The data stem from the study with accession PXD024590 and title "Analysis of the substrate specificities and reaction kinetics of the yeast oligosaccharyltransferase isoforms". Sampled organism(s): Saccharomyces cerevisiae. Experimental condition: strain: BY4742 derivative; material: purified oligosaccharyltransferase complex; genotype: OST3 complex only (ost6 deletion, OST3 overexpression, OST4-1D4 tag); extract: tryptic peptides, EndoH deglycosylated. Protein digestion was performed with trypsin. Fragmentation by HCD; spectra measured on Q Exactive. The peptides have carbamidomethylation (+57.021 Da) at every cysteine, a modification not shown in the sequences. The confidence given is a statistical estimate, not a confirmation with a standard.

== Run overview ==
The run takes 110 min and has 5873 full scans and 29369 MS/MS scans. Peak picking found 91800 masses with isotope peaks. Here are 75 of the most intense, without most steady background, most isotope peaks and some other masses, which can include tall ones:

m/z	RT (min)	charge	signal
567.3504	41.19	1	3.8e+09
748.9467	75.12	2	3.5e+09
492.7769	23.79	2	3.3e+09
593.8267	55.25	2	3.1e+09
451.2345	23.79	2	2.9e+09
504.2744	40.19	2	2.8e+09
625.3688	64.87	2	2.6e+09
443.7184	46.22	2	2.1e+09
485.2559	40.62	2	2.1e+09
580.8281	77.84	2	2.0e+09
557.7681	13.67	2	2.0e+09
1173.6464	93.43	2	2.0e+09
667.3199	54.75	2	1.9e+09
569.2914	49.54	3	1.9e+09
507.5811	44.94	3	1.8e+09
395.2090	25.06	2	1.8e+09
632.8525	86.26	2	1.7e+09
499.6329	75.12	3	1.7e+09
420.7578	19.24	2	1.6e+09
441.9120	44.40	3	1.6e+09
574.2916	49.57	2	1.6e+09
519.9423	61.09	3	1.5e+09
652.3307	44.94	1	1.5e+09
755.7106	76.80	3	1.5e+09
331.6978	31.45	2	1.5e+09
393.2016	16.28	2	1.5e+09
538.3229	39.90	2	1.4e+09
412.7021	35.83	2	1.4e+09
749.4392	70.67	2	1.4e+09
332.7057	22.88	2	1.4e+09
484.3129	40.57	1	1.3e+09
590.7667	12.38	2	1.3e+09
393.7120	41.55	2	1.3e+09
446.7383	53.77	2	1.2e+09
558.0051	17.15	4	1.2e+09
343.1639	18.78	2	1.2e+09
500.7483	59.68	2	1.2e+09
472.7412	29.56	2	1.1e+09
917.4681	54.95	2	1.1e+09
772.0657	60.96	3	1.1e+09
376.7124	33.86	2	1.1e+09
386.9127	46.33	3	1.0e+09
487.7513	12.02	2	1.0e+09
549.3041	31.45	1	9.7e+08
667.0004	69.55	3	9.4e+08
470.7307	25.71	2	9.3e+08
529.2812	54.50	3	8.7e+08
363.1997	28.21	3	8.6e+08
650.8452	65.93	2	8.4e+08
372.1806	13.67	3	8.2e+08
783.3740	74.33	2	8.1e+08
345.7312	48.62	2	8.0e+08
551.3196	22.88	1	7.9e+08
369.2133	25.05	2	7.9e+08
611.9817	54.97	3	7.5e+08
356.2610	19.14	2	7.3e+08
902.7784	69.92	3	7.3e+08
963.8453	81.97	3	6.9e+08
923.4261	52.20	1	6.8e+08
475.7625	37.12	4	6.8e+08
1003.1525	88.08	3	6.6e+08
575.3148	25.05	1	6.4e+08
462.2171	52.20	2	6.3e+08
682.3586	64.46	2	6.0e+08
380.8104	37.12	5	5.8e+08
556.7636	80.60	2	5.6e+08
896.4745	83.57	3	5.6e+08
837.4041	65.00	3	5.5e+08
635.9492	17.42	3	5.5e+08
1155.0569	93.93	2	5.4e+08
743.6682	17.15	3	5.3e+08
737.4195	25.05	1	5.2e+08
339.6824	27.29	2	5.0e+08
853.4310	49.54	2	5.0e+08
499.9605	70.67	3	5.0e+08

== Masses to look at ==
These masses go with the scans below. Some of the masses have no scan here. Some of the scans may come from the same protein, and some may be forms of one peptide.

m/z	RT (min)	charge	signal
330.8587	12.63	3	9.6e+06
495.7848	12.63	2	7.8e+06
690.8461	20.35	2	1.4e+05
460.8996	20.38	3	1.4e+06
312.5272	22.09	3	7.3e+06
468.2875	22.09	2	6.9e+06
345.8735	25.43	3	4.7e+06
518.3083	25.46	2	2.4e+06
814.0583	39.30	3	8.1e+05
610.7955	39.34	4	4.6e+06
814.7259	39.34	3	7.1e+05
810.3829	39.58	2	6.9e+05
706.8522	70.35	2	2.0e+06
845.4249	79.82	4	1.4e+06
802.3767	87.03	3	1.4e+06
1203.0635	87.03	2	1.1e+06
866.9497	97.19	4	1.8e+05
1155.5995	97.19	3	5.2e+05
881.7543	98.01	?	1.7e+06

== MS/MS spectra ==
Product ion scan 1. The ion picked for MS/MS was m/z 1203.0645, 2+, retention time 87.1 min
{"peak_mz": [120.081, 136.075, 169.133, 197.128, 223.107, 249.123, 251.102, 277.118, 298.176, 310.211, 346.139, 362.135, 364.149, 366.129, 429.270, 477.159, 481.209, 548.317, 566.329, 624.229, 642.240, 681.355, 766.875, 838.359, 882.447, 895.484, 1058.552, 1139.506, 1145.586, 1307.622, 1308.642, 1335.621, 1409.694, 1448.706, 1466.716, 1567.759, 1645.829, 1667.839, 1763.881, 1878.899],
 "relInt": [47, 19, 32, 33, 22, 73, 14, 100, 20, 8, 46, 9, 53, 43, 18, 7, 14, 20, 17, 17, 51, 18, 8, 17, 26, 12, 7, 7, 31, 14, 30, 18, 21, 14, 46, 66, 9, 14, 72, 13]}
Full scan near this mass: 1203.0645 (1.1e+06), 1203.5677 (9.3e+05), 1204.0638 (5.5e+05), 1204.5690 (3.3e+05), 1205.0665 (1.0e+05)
Identified fragments: imm(F) (120.08), imm(Y) (136.08), PV-CO internal (169.13), PV internal (197.13), SY-CO internal (223.11), a2+ (249.12), SY internal (251.10), b2+ (277.12), PVT internal (298.18), PVL internal (310.21), b3-H2O+ (346.14), b3+ (364.15), SYD internal (366.13), y4+ (429.27), y5-H2O+ (548.32), y5+ (566.33), b5-H2O+ (624.23), b5+ (642.24), y6+ (681.36), b7+ (838.36), y16++ (882.45), y8+ (895.48), y9+ (1058.55), y10+ (1145.59), y11+ (1308.64), y12+ (1409.69), y13-H2O+ (1448.71), y13+ (1466.72), y14+ (1567.76), y16+ (1763.88), y17+ (1878.90)
Plausible peptides:
  FESYDPVTGTYSYTIDHPVLT, 99%
Source protein: Nucleoporin NUP100/NSP100 (NUP100, Q02629)

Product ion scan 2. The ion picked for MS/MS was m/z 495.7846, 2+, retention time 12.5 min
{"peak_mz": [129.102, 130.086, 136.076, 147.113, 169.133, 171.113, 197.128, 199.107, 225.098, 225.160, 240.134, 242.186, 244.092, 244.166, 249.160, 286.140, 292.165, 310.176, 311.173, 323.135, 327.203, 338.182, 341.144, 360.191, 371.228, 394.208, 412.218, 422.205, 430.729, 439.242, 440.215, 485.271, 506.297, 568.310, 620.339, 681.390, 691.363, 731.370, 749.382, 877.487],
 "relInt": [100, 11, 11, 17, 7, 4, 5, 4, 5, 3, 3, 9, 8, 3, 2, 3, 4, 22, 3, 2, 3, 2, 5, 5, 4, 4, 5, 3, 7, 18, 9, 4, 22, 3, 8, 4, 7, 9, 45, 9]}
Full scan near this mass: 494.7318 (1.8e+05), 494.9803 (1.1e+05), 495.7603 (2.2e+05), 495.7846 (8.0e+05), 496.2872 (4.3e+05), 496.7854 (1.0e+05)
Identified fragments: y1-H2O+ (129.10), y1-NH3+ (130.09), imm(Y) (136.08), y1+ (147.11), PV-CO internal (169.13), PV internal (197.13), b2-NH3+ (225.16), b2+ (242.19), EN internal (244.09), y2-H2O+ (292.17), y2+ (310.18), NPV internal (311.17), ENP-H2O internal (323.14), ENP internal (341.14), PVY internal (360.19), b3+ (371.23), y7-NH3++ (430.73), y7++ (439.24), ENPV internal (440.22), b4+ (485.27), y4+ (506.30), y5+ (620.34), b6+ (681.39), y6-H2O+ (731.37), y6+ (749.38)
Plausible peptides:
  LKENPVYK, 99%
Source protein: Nucleoporin NUP100/NSP100 (NUP100, Q02629)

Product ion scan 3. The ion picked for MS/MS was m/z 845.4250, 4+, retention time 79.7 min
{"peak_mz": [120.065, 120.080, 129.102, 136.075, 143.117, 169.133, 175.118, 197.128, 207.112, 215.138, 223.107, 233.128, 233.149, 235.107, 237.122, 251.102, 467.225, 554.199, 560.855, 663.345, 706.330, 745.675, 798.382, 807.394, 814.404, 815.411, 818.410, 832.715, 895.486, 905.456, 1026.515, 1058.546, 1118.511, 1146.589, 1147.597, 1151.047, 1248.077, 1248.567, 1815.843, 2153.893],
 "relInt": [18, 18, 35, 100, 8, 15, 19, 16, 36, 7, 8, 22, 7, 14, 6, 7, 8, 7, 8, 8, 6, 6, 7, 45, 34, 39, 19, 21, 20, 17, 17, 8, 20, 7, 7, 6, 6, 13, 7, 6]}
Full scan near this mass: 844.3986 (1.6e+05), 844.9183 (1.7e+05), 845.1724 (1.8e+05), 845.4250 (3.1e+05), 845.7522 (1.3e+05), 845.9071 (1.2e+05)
Identified fragments: y1+ (120.07), imm(F) (120.08), imm(Y) (136.08), PV-CO internal (169.13), PV internal (197.13), y2-H2O+ (215.14), SY-CO internal (223.11), y2+ (233.15), SY internal (251.10), TIDH internal (467.23), y6-H2O+ (663.35), b13-H2O++ (798.38), b13++ (807.39), y8+ (895.49), b15++ (905.46), y9+ (1058.55), b20-H2O++ (1151.05)
Plausible peptides:
  LKENPVYKFESYDPVTGTYSYTIDHPVLT isolated at M+2, 60%
Source protein: Nucleoporin NUP100/NSP100 (NUP100, Q02629), if the peptide is right

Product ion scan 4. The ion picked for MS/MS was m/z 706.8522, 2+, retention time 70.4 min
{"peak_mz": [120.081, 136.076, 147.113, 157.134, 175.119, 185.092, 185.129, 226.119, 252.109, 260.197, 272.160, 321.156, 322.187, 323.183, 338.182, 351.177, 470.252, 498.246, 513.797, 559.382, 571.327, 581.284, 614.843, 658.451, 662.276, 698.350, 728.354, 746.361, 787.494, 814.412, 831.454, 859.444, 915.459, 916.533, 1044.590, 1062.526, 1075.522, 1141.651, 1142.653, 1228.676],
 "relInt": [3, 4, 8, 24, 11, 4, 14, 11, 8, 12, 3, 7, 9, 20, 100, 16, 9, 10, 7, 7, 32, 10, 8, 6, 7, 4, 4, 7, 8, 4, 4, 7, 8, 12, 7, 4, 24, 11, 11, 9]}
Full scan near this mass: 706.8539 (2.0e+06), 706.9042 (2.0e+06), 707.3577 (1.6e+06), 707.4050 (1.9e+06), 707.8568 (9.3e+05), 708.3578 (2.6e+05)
Identified fragments: imm(F) (120.08), imm(Y) (136.08), a2+ (157.13), y1+ (175.12), SP internal (185.09), b2+ (185.13), b3+ (272.16), y2-NH3+ (321.16), y2+ (338.18), y5+ (746.36), b10+ (1075.52)
Plausible peptides:
  LASPSNPNFFYR, 90%
Source protein: M-phase inducer phosphatase (MIH1, P23748)

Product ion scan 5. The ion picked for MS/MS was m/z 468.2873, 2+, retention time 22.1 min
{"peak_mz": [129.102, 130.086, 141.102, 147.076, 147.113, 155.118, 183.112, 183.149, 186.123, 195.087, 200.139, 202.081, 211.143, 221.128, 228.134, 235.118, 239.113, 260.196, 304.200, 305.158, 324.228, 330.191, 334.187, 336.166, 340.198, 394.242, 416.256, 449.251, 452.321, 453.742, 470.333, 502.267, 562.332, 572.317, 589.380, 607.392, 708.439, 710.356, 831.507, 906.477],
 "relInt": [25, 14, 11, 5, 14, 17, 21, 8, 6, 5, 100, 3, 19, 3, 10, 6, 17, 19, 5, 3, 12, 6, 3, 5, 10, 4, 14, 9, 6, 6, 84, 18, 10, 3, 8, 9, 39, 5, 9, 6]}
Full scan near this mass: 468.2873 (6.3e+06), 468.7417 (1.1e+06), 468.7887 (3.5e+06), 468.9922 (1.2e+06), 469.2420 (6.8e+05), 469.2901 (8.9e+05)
Identified fragments: y1-H2O+ (129.10), y1-NH3+ (130.09), y1+ (147.11), PL-CO internal (183.15), a2+ (200.14), PL internal (211.14), b2+ (228.13), HP internal (235.12), TH internal (239.11), y2+ (260.20), y5++ (304.20), PLL internal (324.23), THP internal (336.17), ITHP internal (449.25), y4-H2O+ (452.32), y4+ (470.33), y5+ (607.39), y6+ (708.44)
Plausible peptides:
  NITHPLLK, 99%
Source protein: Nucleoporin NUP100/NSP100 (NUP100, Q02629)

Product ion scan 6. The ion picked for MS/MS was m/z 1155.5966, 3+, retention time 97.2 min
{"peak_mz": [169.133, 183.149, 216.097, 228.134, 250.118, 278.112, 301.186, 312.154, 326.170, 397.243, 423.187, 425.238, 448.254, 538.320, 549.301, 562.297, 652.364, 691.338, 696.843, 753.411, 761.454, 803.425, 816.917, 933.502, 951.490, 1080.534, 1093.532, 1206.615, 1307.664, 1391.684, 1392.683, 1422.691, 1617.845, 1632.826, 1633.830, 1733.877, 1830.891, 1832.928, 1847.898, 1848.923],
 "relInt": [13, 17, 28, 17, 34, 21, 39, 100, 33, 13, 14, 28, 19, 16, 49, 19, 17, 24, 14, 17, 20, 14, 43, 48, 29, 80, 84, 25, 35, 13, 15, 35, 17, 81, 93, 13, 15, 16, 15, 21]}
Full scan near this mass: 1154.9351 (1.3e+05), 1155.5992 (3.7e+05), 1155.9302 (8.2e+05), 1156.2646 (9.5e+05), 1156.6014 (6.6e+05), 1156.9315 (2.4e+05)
Identified fragments: NT internal (216.10), LN internal (228.13), a2+ (250.12), b2+ (278.11), y3+ (301.19), PVD internal (312.15), EPV internal (326.17), PVDL internal (425.24), y4+ (448.25), PVDLL internal (538.32), y5+ (549.30), b5+ (562.30), PVDLLN internal (652.36), b6+ (691.34), y7+ (761.45), y15++ (816.92), y9+ (933.50), b8+ (951.49), b9+ (1080.53), y10+ (1093.53), y11+ (1206.62), y12+ (1307.66), b12+ (1391.68), b12+ iso1 (1392.68), y13+ (1422.69), b14+ (1617.85), y15+ (1632.83), y15+ iso1 (1633.83), y16+ (1733.88), y17-NH3+ (1830.89), b16+ (1832.93)
Plausible peptides:
  NYGKVEFLEPVDLLNTPLDTLCGDLVTFGPK, 99%
Source protein: Nucleoporin NUP100/NSP100 (NUP100, Q02629)

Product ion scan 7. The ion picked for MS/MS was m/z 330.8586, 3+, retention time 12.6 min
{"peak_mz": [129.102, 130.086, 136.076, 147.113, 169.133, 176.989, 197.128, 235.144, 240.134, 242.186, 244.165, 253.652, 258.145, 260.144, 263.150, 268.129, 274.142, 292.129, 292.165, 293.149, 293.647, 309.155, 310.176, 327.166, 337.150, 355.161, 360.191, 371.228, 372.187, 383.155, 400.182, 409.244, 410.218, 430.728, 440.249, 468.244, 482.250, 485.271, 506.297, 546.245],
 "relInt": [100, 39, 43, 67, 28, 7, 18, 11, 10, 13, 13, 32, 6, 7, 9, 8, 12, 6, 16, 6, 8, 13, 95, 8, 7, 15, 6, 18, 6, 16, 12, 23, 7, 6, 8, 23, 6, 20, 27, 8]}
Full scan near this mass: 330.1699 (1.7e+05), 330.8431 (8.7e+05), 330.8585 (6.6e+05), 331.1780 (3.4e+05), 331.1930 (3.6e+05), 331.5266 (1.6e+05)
Same neutral mass as scan 2, at another charge and at about the same time. The peaks in common include scan 2's b2+, b3+, b4+, y1+, y2+ and y4+.
Identified fragments: y1-H2O+ (129.10), y1-NH3+ (130.09), imm(Y) (136.08), y1+ (147.11), PV-CO internal (169.13), PV internal (197.13), KE-H2O internal (240.13), b2+ (242.19), y4++ (253.65), KE internal (258.15), y2-H2O+ (292.17), y2-NH3+ (293.15), y2+ (310.18), PVY internal (360.19), b3+ (371.23), KEN internal (372.19), y3+ (409.24), y7-NH3++ (430.73), b4-NH3+ (468.24), b4+ (485.27), y4+ (506.30)
Plausible peptides:
  LKENPVYK, 99%
Source protein: Nucleoporin NUP100/NSP100 (NUP100, Q02629)

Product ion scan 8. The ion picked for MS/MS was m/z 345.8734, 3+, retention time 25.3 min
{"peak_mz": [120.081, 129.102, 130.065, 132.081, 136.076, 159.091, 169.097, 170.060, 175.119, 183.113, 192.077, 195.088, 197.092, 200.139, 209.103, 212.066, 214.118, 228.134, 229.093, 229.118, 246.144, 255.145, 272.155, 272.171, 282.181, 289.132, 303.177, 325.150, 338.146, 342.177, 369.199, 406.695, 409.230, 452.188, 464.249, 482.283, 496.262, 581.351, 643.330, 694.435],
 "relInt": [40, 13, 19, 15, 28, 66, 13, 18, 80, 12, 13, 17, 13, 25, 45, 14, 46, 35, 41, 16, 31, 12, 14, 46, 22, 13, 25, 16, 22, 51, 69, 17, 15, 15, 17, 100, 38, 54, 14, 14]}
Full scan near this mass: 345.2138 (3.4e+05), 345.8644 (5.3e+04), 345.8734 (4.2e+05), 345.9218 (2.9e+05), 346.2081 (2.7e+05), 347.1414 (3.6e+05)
Identified fragments: y1+ (175.12), a2+ (200.14), b2+ (228.13), b3-NH3+ (325.15), b3+ (342.18), y3+ (369.20), y4+ (482.28), y5+ (581.35), y6+ (694.44)
Plausible peptides:
  INNLVIGHR, 99%
Source protein: Nucleoporin NUP100/NSP100 (NUP100, Q02629)

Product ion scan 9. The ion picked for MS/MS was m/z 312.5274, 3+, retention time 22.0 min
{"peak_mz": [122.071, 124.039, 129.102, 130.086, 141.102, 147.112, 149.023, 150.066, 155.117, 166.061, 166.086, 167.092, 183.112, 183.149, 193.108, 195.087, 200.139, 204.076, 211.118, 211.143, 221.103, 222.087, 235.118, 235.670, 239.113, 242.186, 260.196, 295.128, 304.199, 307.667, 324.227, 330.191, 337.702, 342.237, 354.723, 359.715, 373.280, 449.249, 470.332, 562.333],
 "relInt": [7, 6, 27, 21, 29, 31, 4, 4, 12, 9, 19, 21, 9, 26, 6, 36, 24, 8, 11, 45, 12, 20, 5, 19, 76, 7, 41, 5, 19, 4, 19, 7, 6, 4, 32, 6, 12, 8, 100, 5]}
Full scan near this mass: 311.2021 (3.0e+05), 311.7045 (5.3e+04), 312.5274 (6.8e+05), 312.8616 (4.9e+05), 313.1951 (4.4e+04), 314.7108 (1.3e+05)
The same neutral mass as scan 5, in a different charge state and at about the same time. Recurring here: that scan's y1+, y2+, y4+ and y5++.
Identified fragments: y1-H2O+ (129.10), y1-NH3+ (130.09), y1+ (147.11), a2+ (200.14), y4++ (235.67), y2-H2O+ (242.19), y2+ (260.20), y5++ (304.20), PLL internal (324.23), y6++ (354.72), y3+ (373.28), ITHP internal (449.25), y4+ (470.33)
Plausible peptides:
  NITHPLLK, 99%
Source protein: Nucleoporin NUP100/NSP100 (NUP100, Q02629)

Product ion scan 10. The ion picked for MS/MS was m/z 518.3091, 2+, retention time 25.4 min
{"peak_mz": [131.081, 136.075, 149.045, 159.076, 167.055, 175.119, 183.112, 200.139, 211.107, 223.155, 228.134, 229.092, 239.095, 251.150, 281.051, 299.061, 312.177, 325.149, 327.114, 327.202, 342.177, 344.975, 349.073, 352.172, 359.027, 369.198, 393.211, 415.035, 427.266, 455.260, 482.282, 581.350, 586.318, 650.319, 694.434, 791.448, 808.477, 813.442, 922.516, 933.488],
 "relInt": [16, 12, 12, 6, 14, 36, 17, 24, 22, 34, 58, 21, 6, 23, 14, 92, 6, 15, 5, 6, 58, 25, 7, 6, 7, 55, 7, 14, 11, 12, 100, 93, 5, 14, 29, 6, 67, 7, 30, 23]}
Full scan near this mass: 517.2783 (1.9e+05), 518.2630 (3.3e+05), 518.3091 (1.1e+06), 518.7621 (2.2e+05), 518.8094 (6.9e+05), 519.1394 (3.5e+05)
Same neutral mass as scan 8, at another charge and at about the same time. The peaks in common include scan 8's b2+, b3+, y1+, y3+, y4+, y5+ and y6+.
Identified fragments: y1+ (175.12), a2+ (200.14), b2-NH3+ (211.11), b2+ (228.13), NN internal (229.09), y2+ (312.18), b3-NH3+ (325.15), NLV internal (327.20), b3+ (342.18), y3-NH3+ (352.17), y3+ (369.20), a4+ (427.27), b4+ (455.26), y4+ (482.28), y5+ (581.35), y6+ (694.43), y7-NH3+ (791.45), y7+ (808.48), y8+ (922.52)
Plausible peptides:
  INNLVIGHR, 99%
Source protein: Nucleoporin NUP100/NSP100 (NUP100, Q02629)

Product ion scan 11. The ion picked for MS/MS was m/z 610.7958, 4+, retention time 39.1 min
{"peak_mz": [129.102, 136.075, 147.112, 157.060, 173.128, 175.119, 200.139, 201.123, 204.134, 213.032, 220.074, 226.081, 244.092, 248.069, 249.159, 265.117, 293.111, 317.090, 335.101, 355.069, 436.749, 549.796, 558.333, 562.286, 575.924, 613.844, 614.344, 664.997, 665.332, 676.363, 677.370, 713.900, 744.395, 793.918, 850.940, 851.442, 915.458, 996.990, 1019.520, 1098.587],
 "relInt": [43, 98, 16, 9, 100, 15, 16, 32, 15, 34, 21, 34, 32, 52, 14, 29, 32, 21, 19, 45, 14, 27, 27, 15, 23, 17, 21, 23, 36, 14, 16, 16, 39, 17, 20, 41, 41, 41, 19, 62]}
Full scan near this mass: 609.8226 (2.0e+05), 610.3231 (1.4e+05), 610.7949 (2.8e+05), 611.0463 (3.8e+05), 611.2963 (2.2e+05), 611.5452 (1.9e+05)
Identified fragments: imm(Y) (136.08), SI-CO internal (173.13), y1+ (175.12), SI internal (201.12), a2+ (220.07), EN-H2O internal (226.08), EN internal (244.09), b2+ (248.07), YE-CO internal (265.12), YE internal (293.11), b3-H2O+ (317.09), b3+ (335.10), y8++ (436.75), y10++ (549.80), y5+ (558.33), y11++ (613.84), y11++ iso1 (614.34), y17+++ (665.00), y17+++ iso1 (665.33), y13++ (713.90), y7+ (744.40), y14++ (793.92), y15++ (850.94), y16++ (915.46), y17++ (996.99), y10+ (1098.59)
Plausible peptides:
  SCSIYENCSIKPEKGEGINVR, 99%
Source protein: Nucleoporin NUP100/NSP100 (NUP100, Q02629)

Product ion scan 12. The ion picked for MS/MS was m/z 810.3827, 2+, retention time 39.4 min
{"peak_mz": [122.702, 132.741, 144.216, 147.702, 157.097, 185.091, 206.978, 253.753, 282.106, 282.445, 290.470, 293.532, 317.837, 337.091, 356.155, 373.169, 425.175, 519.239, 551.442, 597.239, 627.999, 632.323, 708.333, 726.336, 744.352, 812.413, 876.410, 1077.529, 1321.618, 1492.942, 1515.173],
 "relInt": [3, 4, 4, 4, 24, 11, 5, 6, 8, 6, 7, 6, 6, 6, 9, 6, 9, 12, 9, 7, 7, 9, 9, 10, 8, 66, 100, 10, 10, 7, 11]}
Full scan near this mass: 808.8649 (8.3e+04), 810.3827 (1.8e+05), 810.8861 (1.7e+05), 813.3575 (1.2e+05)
Identified fragments: a2+ (157.10), b2+ (185.09), b3-NH3+ (282.11), b4+ (356.16), y3-NH3+ (373.17), b5-H2O+ (425.18), y4+ (519.24), y5+ (632.32), b8-H2O+ (726.34), b8+ (744.35), y7-CH4SO+ (812.41), y7+ (876.41), y12+ (1321.62)
Plausible peptides:
  SPNGSTSIPM[Oxidation]IENEK, 90%
Source protein: Nucleoporin NUP100/NSP100 (NUP100, Q02629)

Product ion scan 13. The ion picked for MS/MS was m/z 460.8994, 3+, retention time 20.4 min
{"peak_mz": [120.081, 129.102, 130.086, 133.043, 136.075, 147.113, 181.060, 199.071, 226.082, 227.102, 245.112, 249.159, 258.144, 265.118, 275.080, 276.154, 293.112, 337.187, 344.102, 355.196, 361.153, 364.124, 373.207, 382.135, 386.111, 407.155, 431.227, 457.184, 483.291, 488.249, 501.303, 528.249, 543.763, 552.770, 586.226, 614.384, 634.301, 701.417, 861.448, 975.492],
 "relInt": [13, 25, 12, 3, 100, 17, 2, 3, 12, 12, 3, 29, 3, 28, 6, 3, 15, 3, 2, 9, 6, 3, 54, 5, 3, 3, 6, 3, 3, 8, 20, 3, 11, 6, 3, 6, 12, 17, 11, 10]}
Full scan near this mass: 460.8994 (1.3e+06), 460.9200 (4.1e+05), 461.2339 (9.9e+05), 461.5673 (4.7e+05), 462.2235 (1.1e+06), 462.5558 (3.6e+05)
Identified fragments: y1-H2O+ (129.10), y1-NH3+ (130.09), imm(C(cam)) (133.04), imm(Y) (136.08), y1+ (147.11), PE internal (227.10), a2+ (249.16), y2-H2O+ (258.14), YE-CO internal (265.12), NC internal (275.08), y2+ (276.15), YE internal (293.11), y3-H2O+ (355.20), CSI internal (361.15), y3+ (373.21), YEN internal (407.16), y7++ (431.23), y4-H2O+ (483.29), y8++ (488.25), y4+ (501.30), y9-H2O++ (543.76), y9++ (552.77), y5+ (614.38), y10++ (634.30), y6+ (701.42), y7+ (861.45), y8+ (975.49)
Plausible peptides:
  IYENCSIKPEK, 99%
Source protein: Nucleoporin NUP100/NSP100 (NUP100, Q02629)

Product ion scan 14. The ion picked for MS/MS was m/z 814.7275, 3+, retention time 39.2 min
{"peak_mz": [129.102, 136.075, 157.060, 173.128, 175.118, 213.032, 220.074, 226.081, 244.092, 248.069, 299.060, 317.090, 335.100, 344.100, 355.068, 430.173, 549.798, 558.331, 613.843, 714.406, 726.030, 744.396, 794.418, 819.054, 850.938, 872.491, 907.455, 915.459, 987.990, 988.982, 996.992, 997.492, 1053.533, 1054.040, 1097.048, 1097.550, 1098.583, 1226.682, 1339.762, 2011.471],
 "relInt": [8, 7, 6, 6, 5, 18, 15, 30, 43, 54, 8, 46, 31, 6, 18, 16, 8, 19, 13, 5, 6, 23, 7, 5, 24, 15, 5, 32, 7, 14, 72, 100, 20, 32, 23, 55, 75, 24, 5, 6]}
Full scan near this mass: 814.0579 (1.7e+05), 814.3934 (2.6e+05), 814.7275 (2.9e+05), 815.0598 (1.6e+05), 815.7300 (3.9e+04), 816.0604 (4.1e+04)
Identified fragments: imm(Y) (136.08), y1+ (175.12), a2+ (220.07), EN-H2O internal (226.08), EN internal (244.09), b2+ (248.07), b3-H2O+ (317.09), b3+ (335.10), b4-H2O+ (430.17), y10++ (549.80), y5+ (558.33), y11++ (613.84), y7+ (744.40), y15++ (850.94), y8+ (872.49), y16++ (915.46), y17-H2O++ (987.99), y17++ (996.99), y17++ iso1 (997.49), y18++ (1053.53), y18++ iso1 (1054.04), y19++ (1097.05), y19++ iso1 (1097.55), y10+ (1098.58), y11+ (1226.68), y12+ (1339.76)
Plausible peptides:
  SCSIYENCSIKPEKGEGINVR isolated at M+2, 99%
Source protein: Nucleoporin NUP100/NSP100 (NUP100, Q02629)

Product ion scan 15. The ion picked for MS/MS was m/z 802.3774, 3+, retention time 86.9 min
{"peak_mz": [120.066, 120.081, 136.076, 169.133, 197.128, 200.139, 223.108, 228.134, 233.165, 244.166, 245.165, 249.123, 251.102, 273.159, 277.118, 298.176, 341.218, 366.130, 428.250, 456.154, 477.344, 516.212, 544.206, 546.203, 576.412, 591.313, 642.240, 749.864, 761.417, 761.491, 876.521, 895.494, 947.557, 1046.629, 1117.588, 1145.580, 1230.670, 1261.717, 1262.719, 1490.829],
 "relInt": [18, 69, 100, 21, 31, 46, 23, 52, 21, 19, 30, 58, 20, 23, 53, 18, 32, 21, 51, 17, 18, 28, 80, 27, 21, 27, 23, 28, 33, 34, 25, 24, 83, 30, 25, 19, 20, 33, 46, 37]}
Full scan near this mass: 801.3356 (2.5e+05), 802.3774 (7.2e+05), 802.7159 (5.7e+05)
The same neutral mass as scan 1, in a different charge state and at about the same time. Recurring here: scan 1's b2+, b5+, y8+ and y10+.
Identified fragments: y1+ (120.07), imm(F) (120.08), imm(Y) (136.08), a2+ (249.12), b2+ (277.12), PVT internal (298.18), SYD internal (366.13), b5+ (642.24), y8+ (895.49), y10+ (1145.58)
Plausible peptides:
  FESYDPVTGTYSYTIDHPVLT, 90%
Source protein: Nucleoporin NUP100/NSP100 (NUP100, Q02629)

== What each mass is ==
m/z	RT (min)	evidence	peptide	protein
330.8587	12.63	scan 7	LKENPVYK	NUP100
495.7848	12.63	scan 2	LKENPVYK	NUP100
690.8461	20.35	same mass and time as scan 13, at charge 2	IYENCSIKPEK	NUP100
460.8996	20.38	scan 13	IYENCSIKPEK	NUP100
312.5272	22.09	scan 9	NITHPLLK	NUP100
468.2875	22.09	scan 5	NITHPLLK	NUP100
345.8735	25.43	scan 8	INNLVIGHR	NUP100
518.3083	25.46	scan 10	INNLVIGHR	NUP100
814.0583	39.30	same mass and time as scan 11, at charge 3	SCSIYENCSIKPEKGEGINVR	NUP100
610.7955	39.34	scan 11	SCSIYENCSIKPEKGEGINVR	NUP100
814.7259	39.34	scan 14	SCSIYENCSIKPEKGEGINVR isolated at M+2	NUP100
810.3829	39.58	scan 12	SPNGSTSIPM[Oxidation]IENEK	NUP100
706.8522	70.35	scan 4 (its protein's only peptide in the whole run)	LASPSNPNFFYR	MIH1 (rests on one peptide)
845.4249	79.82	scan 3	LKENPVYKFESYDPVTGTYSYTIDHPVLT isolated at M+2 (uncertain)	NUP100, if the peptide is right
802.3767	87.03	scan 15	FESYDPVTGTYSYTIDHPVLT	NUP100
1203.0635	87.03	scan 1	FESYDPVTGTYSYTIDHPVLT	NUP100
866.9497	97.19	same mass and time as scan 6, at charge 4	NYGKVEFLEPVDLLNTPLDTLCGDLVTFGPK	NUP100
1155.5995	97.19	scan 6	NYGKVEFLEPVDLLNTPLDTLCGDLVTFGPK	NUP100
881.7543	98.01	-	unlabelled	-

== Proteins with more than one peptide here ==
- Scans 1, 2, 5, 6, 7, 8, 9, 10, 11, 12, 13, 14 and 15: 8 peptides of Nucleoporin NUP100/NSP100 (NUP100, Q02629). These scans cover residues 783-797, 837-897, 918-925 and 931-959 of its 959 residues. Scan 3 may belong here too.